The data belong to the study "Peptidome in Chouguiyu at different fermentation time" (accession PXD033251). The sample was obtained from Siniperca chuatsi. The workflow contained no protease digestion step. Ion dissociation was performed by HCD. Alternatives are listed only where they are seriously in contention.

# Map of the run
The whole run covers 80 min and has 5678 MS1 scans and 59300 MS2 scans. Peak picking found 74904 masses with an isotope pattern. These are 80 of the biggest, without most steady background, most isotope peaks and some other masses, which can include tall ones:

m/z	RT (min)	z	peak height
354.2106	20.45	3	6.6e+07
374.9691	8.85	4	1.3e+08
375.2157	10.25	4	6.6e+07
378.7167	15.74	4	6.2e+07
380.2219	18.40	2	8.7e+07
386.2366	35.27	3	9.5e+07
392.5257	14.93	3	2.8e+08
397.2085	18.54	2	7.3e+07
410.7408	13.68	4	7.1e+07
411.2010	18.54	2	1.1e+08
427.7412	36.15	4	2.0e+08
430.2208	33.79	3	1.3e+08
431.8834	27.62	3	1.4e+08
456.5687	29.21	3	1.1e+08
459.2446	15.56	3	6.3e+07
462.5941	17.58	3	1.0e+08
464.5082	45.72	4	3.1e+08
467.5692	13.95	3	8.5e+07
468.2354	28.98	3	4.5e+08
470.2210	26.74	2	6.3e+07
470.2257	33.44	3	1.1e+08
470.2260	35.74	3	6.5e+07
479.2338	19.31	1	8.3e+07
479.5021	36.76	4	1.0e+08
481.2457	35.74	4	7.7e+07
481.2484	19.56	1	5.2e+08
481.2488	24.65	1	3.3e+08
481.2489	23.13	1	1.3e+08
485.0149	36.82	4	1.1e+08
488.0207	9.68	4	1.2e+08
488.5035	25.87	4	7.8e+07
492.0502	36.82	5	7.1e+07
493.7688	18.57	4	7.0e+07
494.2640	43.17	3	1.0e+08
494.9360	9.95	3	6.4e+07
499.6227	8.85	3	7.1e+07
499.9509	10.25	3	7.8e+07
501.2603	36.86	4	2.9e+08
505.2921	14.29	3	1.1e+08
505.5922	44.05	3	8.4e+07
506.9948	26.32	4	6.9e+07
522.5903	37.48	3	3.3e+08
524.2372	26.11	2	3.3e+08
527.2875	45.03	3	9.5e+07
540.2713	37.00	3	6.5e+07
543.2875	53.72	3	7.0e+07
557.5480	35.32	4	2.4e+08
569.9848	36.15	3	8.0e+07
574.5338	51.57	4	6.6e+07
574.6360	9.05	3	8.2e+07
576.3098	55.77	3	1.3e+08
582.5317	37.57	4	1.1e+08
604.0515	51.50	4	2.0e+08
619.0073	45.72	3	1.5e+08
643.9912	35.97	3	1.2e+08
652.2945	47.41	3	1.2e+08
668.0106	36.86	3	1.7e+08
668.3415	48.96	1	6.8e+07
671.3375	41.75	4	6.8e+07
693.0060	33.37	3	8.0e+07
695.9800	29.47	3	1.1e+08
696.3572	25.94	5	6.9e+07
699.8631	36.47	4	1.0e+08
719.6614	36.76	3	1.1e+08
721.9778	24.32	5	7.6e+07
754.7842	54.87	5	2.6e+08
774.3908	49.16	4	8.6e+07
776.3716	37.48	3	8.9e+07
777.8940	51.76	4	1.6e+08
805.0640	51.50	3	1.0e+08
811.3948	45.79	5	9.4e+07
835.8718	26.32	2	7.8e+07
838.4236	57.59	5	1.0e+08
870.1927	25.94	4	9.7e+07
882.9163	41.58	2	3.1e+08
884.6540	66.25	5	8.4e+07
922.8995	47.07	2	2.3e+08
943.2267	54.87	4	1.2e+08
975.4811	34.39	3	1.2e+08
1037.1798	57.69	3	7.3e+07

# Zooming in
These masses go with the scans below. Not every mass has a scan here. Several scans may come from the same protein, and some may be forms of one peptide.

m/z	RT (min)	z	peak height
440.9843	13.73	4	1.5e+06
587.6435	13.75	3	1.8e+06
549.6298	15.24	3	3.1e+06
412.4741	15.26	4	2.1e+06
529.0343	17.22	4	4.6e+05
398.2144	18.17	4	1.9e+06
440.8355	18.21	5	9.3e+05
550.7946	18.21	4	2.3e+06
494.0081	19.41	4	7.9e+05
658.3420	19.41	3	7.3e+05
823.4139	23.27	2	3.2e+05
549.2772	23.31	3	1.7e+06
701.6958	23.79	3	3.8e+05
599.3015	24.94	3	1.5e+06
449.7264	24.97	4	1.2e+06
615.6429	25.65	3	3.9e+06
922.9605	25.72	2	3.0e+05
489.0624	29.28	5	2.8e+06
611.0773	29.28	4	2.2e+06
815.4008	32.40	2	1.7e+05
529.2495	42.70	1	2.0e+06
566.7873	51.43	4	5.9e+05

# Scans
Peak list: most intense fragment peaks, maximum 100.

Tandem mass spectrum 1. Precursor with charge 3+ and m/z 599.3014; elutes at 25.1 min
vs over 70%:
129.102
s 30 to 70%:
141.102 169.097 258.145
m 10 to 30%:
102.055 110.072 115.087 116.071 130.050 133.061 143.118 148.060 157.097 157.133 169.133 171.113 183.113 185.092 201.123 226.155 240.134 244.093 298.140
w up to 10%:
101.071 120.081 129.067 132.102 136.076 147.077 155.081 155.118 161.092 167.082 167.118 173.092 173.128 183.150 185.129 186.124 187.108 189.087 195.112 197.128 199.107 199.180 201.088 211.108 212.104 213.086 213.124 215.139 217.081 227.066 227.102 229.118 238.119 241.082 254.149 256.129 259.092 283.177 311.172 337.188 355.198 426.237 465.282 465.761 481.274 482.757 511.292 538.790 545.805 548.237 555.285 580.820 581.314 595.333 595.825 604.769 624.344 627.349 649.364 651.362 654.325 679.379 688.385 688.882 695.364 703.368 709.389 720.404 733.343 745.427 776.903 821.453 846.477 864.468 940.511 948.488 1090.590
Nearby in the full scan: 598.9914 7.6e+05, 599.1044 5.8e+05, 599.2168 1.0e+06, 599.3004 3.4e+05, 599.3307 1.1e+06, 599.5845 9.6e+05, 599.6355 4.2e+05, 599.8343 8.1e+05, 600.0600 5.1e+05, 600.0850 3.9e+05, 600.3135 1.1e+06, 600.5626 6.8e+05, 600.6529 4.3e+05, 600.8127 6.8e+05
Likeliest peptide: DQFSELKSKNDETVR
Probability correct: 0.90
Protein: Fast skeletal muscle myosin heavy chain isoform 3 (G0YU50, Siniperca chuatsi)
Assigned peaks: 101.071 imm. Q | 102.055 imm. E | 120.081 imm. F | 227.066 b2-NH3 | 244.093 b2 | 538.790 y9++ | 595.333 y10++ | 703.368 y12++ | 733.343 y6 | 776.903 y13++

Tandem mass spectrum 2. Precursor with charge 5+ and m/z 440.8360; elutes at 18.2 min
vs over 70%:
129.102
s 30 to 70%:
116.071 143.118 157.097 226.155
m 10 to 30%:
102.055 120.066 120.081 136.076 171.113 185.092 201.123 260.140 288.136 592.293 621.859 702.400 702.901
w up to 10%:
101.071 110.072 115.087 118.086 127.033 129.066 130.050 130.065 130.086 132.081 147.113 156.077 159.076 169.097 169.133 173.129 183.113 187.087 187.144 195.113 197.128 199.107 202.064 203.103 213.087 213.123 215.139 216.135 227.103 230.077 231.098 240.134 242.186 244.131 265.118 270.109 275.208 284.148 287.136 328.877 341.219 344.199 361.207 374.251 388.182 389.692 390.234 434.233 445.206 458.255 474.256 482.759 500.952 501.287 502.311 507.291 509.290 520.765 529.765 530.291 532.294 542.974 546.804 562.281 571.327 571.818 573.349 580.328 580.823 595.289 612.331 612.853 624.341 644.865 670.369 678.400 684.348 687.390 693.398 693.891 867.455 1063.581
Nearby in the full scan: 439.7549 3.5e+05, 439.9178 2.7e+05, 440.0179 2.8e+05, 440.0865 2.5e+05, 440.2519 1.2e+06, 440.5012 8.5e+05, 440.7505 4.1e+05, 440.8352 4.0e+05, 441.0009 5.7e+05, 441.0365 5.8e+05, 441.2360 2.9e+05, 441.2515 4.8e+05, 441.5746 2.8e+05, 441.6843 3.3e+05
Likeliest peptide: SKNDETVRQLNDINAQKAR
Probability correct: 0.90
Protein: Fast skeletal muscle myosin heavy chain isoform 3 (G0YU50, Siniperca chuatsi)
Assigned peaks: 101.071 imm. Q | 102.055 imm. E | 199.107 b2-NH3 | 216.135 b2 | 344.199 y6++ | 374.251 y3 | 445.206 b4 | 458.255 y8++ | 502.311 y4 | 509.290 y13+++ | 520.765 b9-H2O++ | 529.765 b9++ | 542.974 y14+++ | 571.818 y10++ | 573.349 y5 | 670.369 y6-NH3 | 687.390 y6

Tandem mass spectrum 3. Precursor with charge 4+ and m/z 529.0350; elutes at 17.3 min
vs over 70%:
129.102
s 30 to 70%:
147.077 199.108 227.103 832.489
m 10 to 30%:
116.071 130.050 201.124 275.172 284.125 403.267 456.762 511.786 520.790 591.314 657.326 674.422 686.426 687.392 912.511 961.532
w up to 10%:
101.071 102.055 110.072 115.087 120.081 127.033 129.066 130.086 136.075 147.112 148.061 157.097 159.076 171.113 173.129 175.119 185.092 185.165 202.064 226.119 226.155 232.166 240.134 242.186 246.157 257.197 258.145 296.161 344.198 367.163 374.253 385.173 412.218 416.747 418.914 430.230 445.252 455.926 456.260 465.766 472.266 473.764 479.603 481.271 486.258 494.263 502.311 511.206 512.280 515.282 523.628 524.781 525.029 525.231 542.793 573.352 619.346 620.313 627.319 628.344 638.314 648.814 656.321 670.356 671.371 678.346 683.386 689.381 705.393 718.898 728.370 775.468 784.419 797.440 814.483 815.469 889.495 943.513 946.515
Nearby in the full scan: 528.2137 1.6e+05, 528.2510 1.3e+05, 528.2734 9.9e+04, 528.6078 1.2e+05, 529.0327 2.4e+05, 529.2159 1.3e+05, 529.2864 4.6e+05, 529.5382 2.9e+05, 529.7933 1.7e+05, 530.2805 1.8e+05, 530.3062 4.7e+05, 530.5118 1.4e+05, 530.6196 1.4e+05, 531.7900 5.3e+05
Against scan 2, this peptide measures about 87.03 Da lighter. Shared peaks include that scan's y3, y4, y5, y6 and y6++.
Likeliest peptide: KNDETVRQLNDINAQKAR
Probability correct: 0.90
Protein: Fast skeletal muscle myosin heavy chain isoform 3 (G0YU50, Siniperca chuatsi)
Assigned peaks: 101.071 imm. Q | 102.055 imm. E | 175.119 y1 | 226.119 b2-NH3 | 246.157 y2 | 344.198 y6++ | 374.253 y3 | 502.311 y4 | 515.282 y9++ | 524.781 prec-NH3++++ | 525.029 prec-NH3++++ isotope | 542.793 b9++ | 573.352 y5 | 648.814 b11-NH3++ | 657.326 b11++ | 687.392 y6 | 705.393 y12-NH3++

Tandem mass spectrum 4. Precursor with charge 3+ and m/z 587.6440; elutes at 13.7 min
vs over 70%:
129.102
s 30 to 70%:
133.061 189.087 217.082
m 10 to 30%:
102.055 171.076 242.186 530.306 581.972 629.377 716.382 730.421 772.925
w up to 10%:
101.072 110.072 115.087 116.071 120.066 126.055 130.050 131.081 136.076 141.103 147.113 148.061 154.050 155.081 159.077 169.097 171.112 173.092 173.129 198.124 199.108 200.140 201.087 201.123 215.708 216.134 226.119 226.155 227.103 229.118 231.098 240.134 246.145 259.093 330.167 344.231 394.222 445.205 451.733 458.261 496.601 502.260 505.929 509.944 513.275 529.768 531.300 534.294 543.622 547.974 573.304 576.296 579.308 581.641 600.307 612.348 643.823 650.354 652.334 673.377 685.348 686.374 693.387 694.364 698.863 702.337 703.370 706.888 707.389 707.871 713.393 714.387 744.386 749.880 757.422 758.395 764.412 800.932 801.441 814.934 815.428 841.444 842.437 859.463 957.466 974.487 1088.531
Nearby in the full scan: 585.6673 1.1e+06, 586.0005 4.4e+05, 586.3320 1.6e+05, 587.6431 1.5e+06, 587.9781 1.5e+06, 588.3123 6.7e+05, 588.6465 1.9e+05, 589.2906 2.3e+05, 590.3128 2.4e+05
Likeliest peptide: SELKSKNDETVRQLN
Probability correct: 0.99
Protein: Fast skeletal muscle myosin heavy chain isoform 3 (G0YU50, Siniperca chuatsi)
Assigned peaks: 101.072 imm. Q | 102.055 imm. E | 133.061 y1 | 173.129 internal-TV-CO | 189.087 a2 | 198.124 internal-KS-H2O | 201.123 internal-TV | 216.134 internal-KS | 217.082 b2 | 229.118 y2-NH3 | 231.098 internal-ET | 242.186 internal-LK | 246.145 y2 | 330.167 b3 | 344.231 internal-KSK | 394.222 b7++ | 445.205 internal-SKND | 451.733 b8++ | 458.261 b4 | 513.275 y4-NH3 | 530.306 y4 | 581.641 prec-H2O+++ | 581.972 prec-NH3+++ | 600.307 y10-NH3++ | 612.348 y5-NH3 | 629.377 y5 | 643.823 y11-NH3++ | 652.334 y11++ | 694.364 b12++ | 707.871 y12-NH3++ | 713.393 y6-NH3 | 716.382 y12++ | 730.421 y6 | 749.880 b13-NH3++ | 758.395 b13++ | 764.412 y13-NH3++ | 772.925 y13++ | 814.934 b14++ | 842.437 y7-NH3 | 859.463 y7 | 957.466 y8-NH3 | 974.487 y8 | 1088.531 y9

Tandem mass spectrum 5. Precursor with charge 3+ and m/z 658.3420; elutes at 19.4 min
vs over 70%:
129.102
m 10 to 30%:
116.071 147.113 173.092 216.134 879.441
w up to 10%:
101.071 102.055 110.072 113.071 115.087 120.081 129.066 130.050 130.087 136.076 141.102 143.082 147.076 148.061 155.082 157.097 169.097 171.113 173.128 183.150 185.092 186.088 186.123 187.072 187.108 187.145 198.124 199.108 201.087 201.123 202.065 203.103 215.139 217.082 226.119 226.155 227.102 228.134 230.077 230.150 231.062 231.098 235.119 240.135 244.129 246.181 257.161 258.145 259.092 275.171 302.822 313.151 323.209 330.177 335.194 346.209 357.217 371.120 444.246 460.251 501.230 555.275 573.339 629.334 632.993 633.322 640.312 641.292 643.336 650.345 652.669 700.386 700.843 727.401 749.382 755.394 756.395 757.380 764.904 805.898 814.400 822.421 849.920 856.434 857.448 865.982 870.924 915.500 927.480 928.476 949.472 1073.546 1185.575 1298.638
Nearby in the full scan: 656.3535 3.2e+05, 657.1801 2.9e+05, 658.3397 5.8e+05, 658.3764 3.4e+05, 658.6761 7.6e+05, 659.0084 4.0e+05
Compared with scan 2, the neutral mass is about 227.14 Da lighter. Recurring here: scan 2's b2. Shifted by that mass: scan 2's y3 to 147.113 (y1 here), y4 to 275.171 (y2 here), y5 to 346.209 (y3 here), y6 to 460.251 (y4 here).
Likeliest peptide: SKNDETVRQLNDINAQK
Probability correct: 0.99
Protein: Fast skeletal muscle myosin heavy chain isoform 3 (G0YU50, Siniperca chuatsi)
Assigned peaks: 101.071 imm. Q | 102.055 imm. E | 129.102 y1-H2O | 130.087 y1-NH3 | 147.113 y1 | 198.124 b2-H2O | 199.108 b2-NH3 | 216.134 b2 | 257.161 y2-H2O | 258.145 y2-NH3 | 275.171 y2 | 313.151 b3-NH3 | 330.177 b3 | 346.209 y3 | 460.251 y4 | 573.339 y5 | 643.336 b11++ | 652.669 prec-NH3+++ | 700.386 y12++ | 700.843 b12++ | 756.395 y13-NH3++ | 757.380 b13++ | 764.904 y13++ | 805.898 b14-NH3++ | 814.400 b14++ | 822.421 y14++ | 849.920 b15++ | 870.924 y15-NH3++ | 879.441 y15++

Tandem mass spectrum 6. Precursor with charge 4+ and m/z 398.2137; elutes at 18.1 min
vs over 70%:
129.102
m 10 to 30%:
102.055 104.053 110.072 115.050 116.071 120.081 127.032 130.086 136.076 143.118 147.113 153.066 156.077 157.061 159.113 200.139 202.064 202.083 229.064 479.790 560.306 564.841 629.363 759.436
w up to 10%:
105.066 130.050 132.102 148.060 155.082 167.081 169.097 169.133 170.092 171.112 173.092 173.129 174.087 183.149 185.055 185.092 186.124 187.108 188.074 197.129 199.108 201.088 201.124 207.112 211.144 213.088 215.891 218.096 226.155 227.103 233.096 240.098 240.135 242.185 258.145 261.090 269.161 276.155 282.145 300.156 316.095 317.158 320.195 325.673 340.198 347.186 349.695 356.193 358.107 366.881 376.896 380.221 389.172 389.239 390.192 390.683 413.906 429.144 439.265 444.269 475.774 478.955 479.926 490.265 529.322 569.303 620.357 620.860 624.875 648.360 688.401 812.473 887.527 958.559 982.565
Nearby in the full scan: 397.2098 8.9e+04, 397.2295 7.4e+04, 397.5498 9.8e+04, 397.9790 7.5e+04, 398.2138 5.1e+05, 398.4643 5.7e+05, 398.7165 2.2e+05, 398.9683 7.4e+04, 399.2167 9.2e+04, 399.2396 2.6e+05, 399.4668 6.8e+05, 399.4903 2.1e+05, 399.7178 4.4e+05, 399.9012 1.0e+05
Likeliest peptide: SNMEAVAKAKGNLEK
Probability correct: 0.99
Protein: Fast skeletal muscle myosin heavy chain isoform 3 (G0YU50, Siniperca chuatsi)
Assigned peaks: 102.055 imm. E | 104.053 imm. M | 129.102 y1-H2O | 130.086 y1-NH3 | 147.113 y1 | 174.087 a2 | 185.055 b2-NH3 | 202.083 b2 | 258.145 y2-H2O | 276.155 y2 | 282.145 internal-EAV-H2O | 300.156 internal-EAV | 316.095 b3-NH3 | 320.195 y9+++ | 376.896 y11+++ | 380.221 y7++ | 389.239 y3 | 444.269 y8++ | 479.790 y9++ | 529.322 y10++ | 560.306 y5 | 564.841 y11++ | 620.357 y12-H2O++ | 620.860 y12-H2O++ isotope | 629.363 y12++ | 688.401 y6 | 759.436 y7 | 887.527 y8 | 958.559 y9

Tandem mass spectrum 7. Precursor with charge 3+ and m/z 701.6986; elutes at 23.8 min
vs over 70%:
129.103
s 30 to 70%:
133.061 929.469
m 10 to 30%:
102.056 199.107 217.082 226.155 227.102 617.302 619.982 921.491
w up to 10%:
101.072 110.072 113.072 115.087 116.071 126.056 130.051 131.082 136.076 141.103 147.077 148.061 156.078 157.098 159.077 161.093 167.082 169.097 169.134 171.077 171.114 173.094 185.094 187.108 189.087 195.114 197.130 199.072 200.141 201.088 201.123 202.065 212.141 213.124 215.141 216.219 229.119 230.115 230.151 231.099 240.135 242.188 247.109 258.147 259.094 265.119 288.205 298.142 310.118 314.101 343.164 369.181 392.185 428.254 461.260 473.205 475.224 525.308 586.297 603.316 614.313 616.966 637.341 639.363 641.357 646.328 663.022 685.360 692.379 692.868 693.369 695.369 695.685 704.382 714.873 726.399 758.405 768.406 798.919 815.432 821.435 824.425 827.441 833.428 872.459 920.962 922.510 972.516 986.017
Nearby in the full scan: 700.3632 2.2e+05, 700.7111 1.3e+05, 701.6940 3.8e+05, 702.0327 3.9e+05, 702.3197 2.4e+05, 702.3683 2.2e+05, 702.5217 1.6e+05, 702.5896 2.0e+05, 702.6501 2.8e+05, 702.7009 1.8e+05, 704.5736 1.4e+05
Relative to scan 4, the neutral mass is about 342.16 Da heavier. The peaks in common include scan 4's b2 and y1. Shifted by that mass, divided by the ion's charge: scan 4's b13++ to 929.469 (b16++ here), b14++ to 986.017 (b17++ here), y4 to 872.459 (y7 here).
Likeliest peptide: SELKSKNDETVRQLNDIN
Probability correct: 0.90
Protein: Fast skeletal muscle myosin heavy chain isoform 3 (G0YU50, Siniperca chuatsi)
Assigned peaks: 101.072 imm. Q | 102.056 imm. E | 133.061 y1 | 189.087 a2 | 199.072 b2-H2O | 217.082 b2 | 229.119 y2-NH3 | 343.164 y3-H2O | 685.360 b12-H2O++ | 695.685 prec-H2O+++ | 872.459 y7 | 920.962 b16-NH3++ | 929.469 b16++ | 986.017 b17++

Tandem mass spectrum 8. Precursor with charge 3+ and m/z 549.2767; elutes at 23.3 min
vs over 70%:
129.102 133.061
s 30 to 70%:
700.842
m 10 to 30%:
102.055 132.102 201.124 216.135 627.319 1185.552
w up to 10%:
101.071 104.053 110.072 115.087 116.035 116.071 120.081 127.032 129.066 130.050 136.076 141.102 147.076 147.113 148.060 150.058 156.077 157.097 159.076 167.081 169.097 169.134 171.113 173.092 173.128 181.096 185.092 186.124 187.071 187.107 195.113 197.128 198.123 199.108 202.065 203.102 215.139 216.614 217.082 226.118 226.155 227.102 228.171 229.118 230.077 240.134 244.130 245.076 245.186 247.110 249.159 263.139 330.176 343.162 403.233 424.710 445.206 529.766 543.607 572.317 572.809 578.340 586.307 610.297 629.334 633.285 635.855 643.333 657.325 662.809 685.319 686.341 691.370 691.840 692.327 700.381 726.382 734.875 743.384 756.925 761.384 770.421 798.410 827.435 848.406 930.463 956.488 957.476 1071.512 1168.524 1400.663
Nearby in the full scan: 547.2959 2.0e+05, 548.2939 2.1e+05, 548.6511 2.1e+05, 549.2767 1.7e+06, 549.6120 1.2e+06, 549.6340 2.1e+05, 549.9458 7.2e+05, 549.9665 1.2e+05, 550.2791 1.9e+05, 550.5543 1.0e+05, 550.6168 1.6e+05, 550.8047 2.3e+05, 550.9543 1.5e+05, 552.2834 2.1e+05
Relative to scan 5, this peptide measures about 327.20 Da lighter. Shared peaks include scan 5's b2, b3, b11++ and b12++. Shifted by that mass: that scan's y4 to 133.061 (y1 here).
Likeliest peptide: SKNDETVRQLNDIN
Probability correct: 0.99
Protein: Fast skeletal muscle myosin heavy chain isoform 3 (G0YU50, Siniperca chuatsi)
Assigned peaks: 101.071 imm. Q | 102.055 imm. E | 116.035 y1-NH3 | 133.061 y1 | 198.123 b2-H2O | 199.108 b2-NH3 | 216.135 b2 | 229.118 y2-NH3 | 330.176 b3 | 343.162 y3-H2O | 445.206 b4 | 529.766 b9++ | 543.607 prec-NH3+++ | 586.307 b10++ | 643.333 b11++ | 691.840 b12-H2O++ | 692.327 b12-NH3++ | 700.842 b12++ | 930.463 b8 | 1400.663 b12

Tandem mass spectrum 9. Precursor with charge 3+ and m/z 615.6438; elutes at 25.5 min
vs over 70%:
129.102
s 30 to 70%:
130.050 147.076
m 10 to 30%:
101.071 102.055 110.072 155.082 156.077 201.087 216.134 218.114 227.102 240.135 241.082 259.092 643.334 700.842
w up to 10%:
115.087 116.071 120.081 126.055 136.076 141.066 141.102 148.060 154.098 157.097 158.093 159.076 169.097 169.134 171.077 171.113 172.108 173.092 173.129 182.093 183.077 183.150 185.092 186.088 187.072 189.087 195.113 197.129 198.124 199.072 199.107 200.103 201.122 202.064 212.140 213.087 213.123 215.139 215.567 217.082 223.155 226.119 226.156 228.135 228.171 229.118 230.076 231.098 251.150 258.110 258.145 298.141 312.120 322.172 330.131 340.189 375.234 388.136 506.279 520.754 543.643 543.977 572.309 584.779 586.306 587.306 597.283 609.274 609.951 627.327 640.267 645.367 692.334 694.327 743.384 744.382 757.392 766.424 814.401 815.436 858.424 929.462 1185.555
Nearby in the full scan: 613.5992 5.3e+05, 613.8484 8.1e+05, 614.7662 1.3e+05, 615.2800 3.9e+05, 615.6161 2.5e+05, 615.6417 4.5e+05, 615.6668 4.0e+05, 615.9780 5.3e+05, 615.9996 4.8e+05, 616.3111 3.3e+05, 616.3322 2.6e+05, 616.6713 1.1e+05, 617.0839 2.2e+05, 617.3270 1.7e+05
Relative to scan 5, this peptide measures about 128.09 Da lighter. Shared peaks include that scan's b2, b11++, b12++, b13++ and b14++. Moved by the same mass: that scan's y2 to 147.076 (y1 here), y3 to 218.114 (y2 here).
Likeliest peptide: SKNDETVRQLNDINAQ
Probability correct: 0.90
Protein: Fast skeletal muscle myosin heavy chain isoform 3 (G0YU50, Siniperca chuatsi)
Assigned peaks: 101.071 imm. Q | 102.055 imm. E | 130.050 y1-NH3 | 147.076 y1 | 198.124 b2-H2O | 199.107 b2-NH3 | 200.103 y2-H2O | 201.087 y2-NH3 | 216.134 b2 | 218.114 y2 | 520.754 b9-H2O++ | 586.306 b10++ | 627.327 y11-H2O++ | 643.334 b11++ | 692.334 b12-NH3++ | 700.842 b12++ | 757.392 b13++ | 814.401 b14++

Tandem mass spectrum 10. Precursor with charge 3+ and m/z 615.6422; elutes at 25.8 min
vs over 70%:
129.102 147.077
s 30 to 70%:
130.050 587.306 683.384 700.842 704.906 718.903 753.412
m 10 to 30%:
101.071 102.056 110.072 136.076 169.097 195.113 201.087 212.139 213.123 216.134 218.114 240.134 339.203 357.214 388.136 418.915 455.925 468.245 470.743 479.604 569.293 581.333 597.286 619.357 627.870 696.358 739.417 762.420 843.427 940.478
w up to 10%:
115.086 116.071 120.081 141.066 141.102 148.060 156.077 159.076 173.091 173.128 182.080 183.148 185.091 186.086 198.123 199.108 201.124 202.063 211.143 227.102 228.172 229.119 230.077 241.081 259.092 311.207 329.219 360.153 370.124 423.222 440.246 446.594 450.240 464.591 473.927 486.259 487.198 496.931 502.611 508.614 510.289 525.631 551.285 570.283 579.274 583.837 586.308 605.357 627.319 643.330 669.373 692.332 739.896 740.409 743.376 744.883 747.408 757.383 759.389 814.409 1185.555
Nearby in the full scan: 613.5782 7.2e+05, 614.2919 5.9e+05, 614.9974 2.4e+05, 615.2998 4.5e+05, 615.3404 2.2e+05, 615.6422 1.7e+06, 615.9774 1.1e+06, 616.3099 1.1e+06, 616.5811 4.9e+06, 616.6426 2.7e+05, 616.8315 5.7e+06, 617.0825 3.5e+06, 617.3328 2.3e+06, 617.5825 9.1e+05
Same precursor as scan 9 and at about the same time. The peaks in common include that scan's b2, b10++, b11++, b12++, b13++, b14++, y1 and y2.
Likeliest peptide: SKNDETVRQLNDINAQ
Probability correct: 0.90
Protein: Fast skeletal muscle myosin heavy chain isoform 3 (G0YU50, Siniperca chuatsi)
Assigned peaks: 101.071 imm. Q | 102.056 imm. E | 130.050 y1-NH3 | 147.077 y1 | 198.123 b2-H2O | 199.108 b2-NH3 | 201.087 y2-NH3 | 216.134 b2 | 218.114 y2 | 586.308 b10++ | 643.330 b11++ | 692.332 b12-NH3++ | 700.842 b12++ | 757.383 b13++ | 814.409 b14++

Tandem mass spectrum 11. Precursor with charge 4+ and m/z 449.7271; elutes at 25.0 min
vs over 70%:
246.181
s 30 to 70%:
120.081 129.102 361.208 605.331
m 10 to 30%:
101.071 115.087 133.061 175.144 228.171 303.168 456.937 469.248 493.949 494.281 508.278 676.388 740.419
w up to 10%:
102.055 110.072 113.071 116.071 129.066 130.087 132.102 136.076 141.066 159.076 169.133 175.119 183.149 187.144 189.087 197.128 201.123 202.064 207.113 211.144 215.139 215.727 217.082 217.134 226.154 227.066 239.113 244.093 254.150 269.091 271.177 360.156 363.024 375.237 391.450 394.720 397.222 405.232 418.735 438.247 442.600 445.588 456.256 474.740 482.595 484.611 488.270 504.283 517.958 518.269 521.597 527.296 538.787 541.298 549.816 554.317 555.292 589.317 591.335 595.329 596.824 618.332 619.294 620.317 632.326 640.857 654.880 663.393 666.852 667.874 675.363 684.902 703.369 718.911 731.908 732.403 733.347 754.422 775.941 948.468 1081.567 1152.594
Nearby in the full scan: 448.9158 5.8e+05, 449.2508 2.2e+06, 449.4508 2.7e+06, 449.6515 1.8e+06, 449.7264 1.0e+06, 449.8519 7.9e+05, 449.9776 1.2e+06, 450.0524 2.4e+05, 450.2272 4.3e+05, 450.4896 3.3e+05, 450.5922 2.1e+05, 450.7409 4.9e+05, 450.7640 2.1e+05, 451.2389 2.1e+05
Same neutral mass as scan 1, in a different charge state and at about the same time. Shared peaks include scan 1's b2, y6, y9++, y10++ and y12++.
Likeliest peptide: DQFSELKSKNDETVR
Probability correct: 0.90
Protein: Fast skeletal muscle myosin heavy chain isoform 3 (G0YU50, Siniperca chuatsi)
Assigned peaks: 101.071 imm. Q | 102.055 imm. E | 120.081 imm. F | 175.119 y1 | 227.066 b2-NH3 | 244.093 b2 | 375.237 y3 | 397.222 y10+++ | 469.248 y12+++ | 474.740 y8++ | 504.283 y4 | 518.269 y13+++ | 538.787 y9++ | 595.329 y10++ | 703.369 y12++ | 733.347 y6 | 948.468 y8

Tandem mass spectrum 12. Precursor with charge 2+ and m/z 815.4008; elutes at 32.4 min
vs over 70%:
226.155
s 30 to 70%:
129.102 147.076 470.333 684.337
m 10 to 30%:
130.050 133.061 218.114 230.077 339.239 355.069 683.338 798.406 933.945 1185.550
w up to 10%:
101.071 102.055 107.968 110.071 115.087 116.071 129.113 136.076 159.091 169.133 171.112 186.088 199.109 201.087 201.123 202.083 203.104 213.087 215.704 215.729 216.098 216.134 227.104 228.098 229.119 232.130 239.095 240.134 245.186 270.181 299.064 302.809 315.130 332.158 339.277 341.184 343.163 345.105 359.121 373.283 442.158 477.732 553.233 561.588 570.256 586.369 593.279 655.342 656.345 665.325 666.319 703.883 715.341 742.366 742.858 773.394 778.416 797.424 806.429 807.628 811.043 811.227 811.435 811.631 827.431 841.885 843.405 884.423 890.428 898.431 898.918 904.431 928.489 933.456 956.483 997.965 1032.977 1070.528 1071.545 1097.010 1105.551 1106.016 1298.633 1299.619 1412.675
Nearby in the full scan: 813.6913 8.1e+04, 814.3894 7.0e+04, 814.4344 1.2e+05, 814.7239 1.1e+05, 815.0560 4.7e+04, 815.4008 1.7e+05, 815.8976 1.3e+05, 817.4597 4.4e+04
Relative to scan 10, this peptide measures about 215.12 Da lighter. Shared peaks include scan 10's y1 and y2. Moved by the same mass, divided by the ion's charge: scan 10's b12++ to 593.279 (b10++ here).
Likeliest peptide: NDETVRQLNDINAQ
Probability correct: 0.99
Protein: Fast skeletal muscle myosin heavy chain isoform 3 (G0YU50, Siniperca chuatsi)
Assigned peaks: 101.071 imm. Q | 102.055 imm. E | 129.113 imm. R | 130.050 y1-NH3 | 147.076 y1 | 201.087 y2-NH3 | 202.083 a2 | 218.114 y2 | 230.077 b2 | 315.130 y3-NH3 | 332.158 y3 | 343.163 internal-LND | 359.121 b3 | 442.158 b4-H2O | 593.279 b10++ | 715.341 b6 | 742.366 b13++ | 843.405 b7 | 898.431 y8-NH3 | 928.489 a8 | 956.483 b8 | 1070.528 b9 | 1071.545 y9 | 1185.550 b10 | 1298.633 b11 | 1412.675 b12

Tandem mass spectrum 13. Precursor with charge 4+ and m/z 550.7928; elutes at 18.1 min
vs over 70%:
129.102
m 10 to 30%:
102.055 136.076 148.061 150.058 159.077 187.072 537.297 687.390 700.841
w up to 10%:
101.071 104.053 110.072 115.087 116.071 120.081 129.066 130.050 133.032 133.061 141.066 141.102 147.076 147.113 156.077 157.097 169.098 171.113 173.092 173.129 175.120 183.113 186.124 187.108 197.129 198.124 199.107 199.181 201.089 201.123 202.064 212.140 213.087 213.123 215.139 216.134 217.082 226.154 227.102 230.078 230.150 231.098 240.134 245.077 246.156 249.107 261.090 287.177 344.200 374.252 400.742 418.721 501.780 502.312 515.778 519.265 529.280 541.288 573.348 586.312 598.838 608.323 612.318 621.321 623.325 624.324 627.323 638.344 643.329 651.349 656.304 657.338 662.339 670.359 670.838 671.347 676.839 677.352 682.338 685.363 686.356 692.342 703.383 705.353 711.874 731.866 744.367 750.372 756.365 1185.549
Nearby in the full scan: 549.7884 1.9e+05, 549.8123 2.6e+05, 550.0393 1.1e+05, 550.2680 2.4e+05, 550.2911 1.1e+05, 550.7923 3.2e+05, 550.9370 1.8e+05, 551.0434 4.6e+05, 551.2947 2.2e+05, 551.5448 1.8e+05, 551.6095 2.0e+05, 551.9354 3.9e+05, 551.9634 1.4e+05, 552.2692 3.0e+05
Same neutral mass as scan 2, in a different charge state and at about the same time. Recurring here: scan 2's b2, y3, y4, y5, y6 and y6++.
Likeliest peptide: SKNDETVRQLNDINAQKAR
Probability correct: 0.98
Protein: Fast skeletal muscle myosin heavy chain isoform 3 (G0YU50, Siniperca chuatsi)
Assigned peaks: 101.071 imm. Q | 102.055 imm. E | 175.120 y1 | 198.124 b2-H2O | 199.107 b2-NH3 | 216.134 b2 | 246.156 y2 | 287.177 y5++ | 344.200 y6++ | 374.252 y3 | 400.742 y7++ | 502.312 y4 | 573.348 y5 | 586.312 b10++ | 624.324 y16+++ | 643.329 b11++ | 662.339 y17+++ | 670.359 y6-NH3 | 687.390 y6 | 700.841 b12++

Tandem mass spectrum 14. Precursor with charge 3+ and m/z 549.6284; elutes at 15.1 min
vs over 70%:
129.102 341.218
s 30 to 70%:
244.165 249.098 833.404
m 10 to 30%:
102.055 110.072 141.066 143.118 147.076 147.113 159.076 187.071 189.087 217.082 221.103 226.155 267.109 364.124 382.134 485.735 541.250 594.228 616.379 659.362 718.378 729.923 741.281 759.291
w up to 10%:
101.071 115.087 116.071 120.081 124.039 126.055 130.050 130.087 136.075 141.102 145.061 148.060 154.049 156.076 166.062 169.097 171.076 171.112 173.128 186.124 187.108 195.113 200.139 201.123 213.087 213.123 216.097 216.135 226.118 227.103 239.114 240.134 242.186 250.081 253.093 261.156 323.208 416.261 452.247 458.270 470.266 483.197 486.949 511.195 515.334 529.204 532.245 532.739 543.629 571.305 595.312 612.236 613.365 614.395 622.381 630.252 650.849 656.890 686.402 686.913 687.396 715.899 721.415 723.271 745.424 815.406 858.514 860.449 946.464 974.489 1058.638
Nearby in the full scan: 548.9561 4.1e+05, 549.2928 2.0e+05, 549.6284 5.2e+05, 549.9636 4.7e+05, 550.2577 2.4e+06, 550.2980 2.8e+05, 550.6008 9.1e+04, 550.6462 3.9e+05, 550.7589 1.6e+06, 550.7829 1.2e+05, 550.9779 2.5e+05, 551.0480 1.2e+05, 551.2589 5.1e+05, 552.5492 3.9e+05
Compared with scan 4, this peptide measures about 114.05 Da lighter. Shared peaks include scan 4's b2. Moved by the same mass: that scan's y4 to 416.261 (y3 here), y5 to 515.334 (y4 here), y6 to 616.379 (y5 here), y7 to 745.424 (y6 here), y8 to 860.449 (y7 here).
Likeliest peptide: SELKSKNDETVRQL
Probability correct: 0.90
Protein: Fast skeletal muscle myosin heavy chain isoform 3 (G0YU50, Siniperca chuatsi)
Assigned peaks: 101.071 imm. Q | 102.055 imm. E | 189.087 a2 | 217.082 b2 | 416.261 y3 | 515.334 y4 | 543.629 prec-H2O+++ | 595.312 y10++ | 616.379 y5 | 650.849 y11-NH3++ | 659.362 y11++ | 715.899 y12++ | 745.424 y6 | 860.449 y7 | 974.489 y8

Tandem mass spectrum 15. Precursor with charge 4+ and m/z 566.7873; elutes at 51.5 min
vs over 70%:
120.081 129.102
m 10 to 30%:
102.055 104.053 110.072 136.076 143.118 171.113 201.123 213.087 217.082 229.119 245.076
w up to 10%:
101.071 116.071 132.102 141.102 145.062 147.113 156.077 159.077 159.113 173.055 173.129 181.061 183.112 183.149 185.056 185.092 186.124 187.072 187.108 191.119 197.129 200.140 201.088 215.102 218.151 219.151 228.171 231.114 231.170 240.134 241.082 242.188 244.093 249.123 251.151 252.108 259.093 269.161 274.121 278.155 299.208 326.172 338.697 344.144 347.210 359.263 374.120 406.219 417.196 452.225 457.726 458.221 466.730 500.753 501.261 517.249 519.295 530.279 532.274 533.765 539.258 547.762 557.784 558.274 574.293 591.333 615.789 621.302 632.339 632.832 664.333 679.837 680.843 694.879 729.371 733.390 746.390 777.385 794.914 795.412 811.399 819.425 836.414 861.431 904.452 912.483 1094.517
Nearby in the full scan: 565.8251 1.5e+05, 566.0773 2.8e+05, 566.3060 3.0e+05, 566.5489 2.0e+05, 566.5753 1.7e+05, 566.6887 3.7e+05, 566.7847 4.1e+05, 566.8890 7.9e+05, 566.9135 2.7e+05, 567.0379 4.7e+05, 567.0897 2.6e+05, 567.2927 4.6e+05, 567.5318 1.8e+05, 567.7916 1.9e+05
Likeliest peptide: IDDLSSNMEAVAKAKGNLEKM
Probability correct: 0.80
Protein: Fast skeletal muscle myosin heavy chain isoform 3 (G0YU50, Siniperca chuatsi), if the peptide is right
Assigned peaks: 102.055 imm. E | 104.053 imm. M | 201.123 a2 | 229.119 b2 | 278.155 y2 | 344.144 b3 | 574.293 y16+++ | 694.879 y13++ | 904.452 y17++

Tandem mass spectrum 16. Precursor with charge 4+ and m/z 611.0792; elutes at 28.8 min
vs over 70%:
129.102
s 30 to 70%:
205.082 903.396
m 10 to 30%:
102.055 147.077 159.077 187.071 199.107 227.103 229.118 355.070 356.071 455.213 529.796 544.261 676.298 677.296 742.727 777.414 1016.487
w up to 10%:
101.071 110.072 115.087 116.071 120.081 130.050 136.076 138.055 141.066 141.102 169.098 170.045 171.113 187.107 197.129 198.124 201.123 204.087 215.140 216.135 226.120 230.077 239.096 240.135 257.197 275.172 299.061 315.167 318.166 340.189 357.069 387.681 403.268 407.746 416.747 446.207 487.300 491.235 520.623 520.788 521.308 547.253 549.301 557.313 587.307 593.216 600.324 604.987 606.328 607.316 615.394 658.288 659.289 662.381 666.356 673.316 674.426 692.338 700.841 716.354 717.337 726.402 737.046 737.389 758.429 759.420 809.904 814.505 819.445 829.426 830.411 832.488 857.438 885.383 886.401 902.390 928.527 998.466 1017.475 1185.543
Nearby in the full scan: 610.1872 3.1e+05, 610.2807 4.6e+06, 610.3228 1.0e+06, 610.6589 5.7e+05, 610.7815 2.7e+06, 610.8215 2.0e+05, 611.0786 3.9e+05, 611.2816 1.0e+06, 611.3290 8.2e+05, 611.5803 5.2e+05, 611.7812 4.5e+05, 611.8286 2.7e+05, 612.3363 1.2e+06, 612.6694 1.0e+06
Compared with scan 2, this peptide measures about 241.14 Da heavier. The peaks in common include that scan's b2. Moved by the same mass: that scan's y3 to 615.394 (y5 here), y5 to 814.505 (y7 here), y6 to 928.527 (y8 here).
Likeliest peptide: SKNDETVRQLNDINAQKARLQ
Probability correct: 0.90
Protein: Fast skeletal muscle myosin heavy chain isoform 3 (G0YU50, Siniperca chuatsi)
Assigned peaks: 101.071 imm. Q | 102.055 imm. E | 130.050 y1-NH3 | 147.077 y1 | 198.124 b2-H2O | 199.107 b2-NH3 | 216.135 b2 | 387.681 b7++ | 407.746 y7++ | 487.300 y4 | 521.308 y9++ | 615.394 y5 | 666.356 y17+++ | 692.338 b12-NH3++ | 700.841 b12++ | 742.727 y19+++ | 814.505 y7 | 928.527 y8

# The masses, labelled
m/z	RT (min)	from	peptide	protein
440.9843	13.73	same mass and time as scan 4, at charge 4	SELKSKNDETVRQLN	Fast skeletal muscle myosin heavy chain isoform 3 (G0YU50)
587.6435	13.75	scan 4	SELKSKNDETVRQLN	Fast skeletal muscle myosin heavy chain isoform 3 (G0YU50)
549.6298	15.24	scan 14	SELKSKNDETVRQL	Fast skeletal muscle myosin heavy chain isoform 3 (G0YU50)
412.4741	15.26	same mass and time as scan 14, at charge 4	SELKSKNDETVRQL	Fast skeletal muscle myosin heavy chain isoform 3 (G0YU50)
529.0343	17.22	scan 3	KNDETVRQLNDINAQKAR	Fast skeletal muscle myosin heavy chain isoform 3 (G0YU50)
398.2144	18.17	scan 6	SNMEAVAKAKGNLEK	Fast skeletal muscle myosin heavy chain isoform 3 (G0YU50)
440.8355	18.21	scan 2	SKNDETVRQLNDINAQKAR	Fast skeletal muscle myosin heavy chain isoform 3 (G0YU50)
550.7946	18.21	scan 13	SKNDETVRQLNDINAQKAR	Fast skeletal muscle myosin heavy chain isoform 3 (G0YU50)
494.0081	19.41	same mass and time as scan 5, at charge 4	SKNDETVRQLNDINAQK	Fast skeletal muscle myosin heavy chain isoform 3 (G0YU50)
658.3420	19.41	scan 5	SKNDETVRQLNDINAQK	Fast skeletal muscle myosin heavy chain isoform 3 (G0YU50)
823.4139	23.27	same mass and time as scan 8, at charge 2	SKNDETVRQLNDIN	Fast skeletal muscle myosin heavy chain isoform 3 (G0YU50)
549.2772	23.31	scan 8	SKNDETVRQLNDIN	Fast skeletal muscle myosin heavy chain isoform 3 (G0YU50)
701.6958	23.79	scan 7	SELKSKNDETVRQLNDIN	Fast skeletal muscle myosin heavy chain isoform 3 (G0YU50)
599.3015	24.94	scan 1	DQFSELKSKNDETVR	Fast skeletal muscle myosin heavy chain isoform 3 (G0YU50)
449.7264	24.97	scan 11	DQFSELKSKNDETVR	Fast skeletal muscle myosin heavy chain isoform 3 (G0YU50)
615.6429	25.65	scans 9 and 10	SKNDETVRQLNDINAQ	Fast skeletal muscle myosin heavy chain isoform 3 (G0YU50)
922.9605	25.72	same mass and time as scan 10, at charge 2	SKNDETVRQLNDINAQ	Fast skeletal muscle myosin heavy chain isoform 3 (G0YU50)
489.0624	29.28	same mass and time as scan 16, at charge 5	SKNDETVRQLNDINAQKARLQ	Fast skeletal muscle myosin heavy chain isoform 3 (G0YU50)
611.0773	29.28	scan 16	SKNDETVRQLNDINAQKARLQ	Fast skeletal muscle myosin heavy chain isoform 3 (G0YU50)
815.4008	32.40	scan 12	NDETVRQLNDINAQ	Fast skeletal muscle myosin heavy chain isoform 3 (G0YU50)
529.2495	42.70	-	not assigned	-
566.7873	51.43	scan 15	IDDLSSNMEAVAKAKGNLEKM (uncertain)	Fast skeletal muscle myosin heavy chain isoform 3 (G0YU50), if the peptide is right

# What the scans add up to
- Scans 1, 2, 3, 4, 5, 6, 7, 8, 9, 10, 11, 12, 13, 14 and 16: 12 peptides of Fast skeletal muscle myosin heavy chain isoform 3 (G0YU50, Siniperca chuatsi). These scans cover residues 1236-1250 and 1257-1284 of its 1937 residues. Scan 15 may belong here too.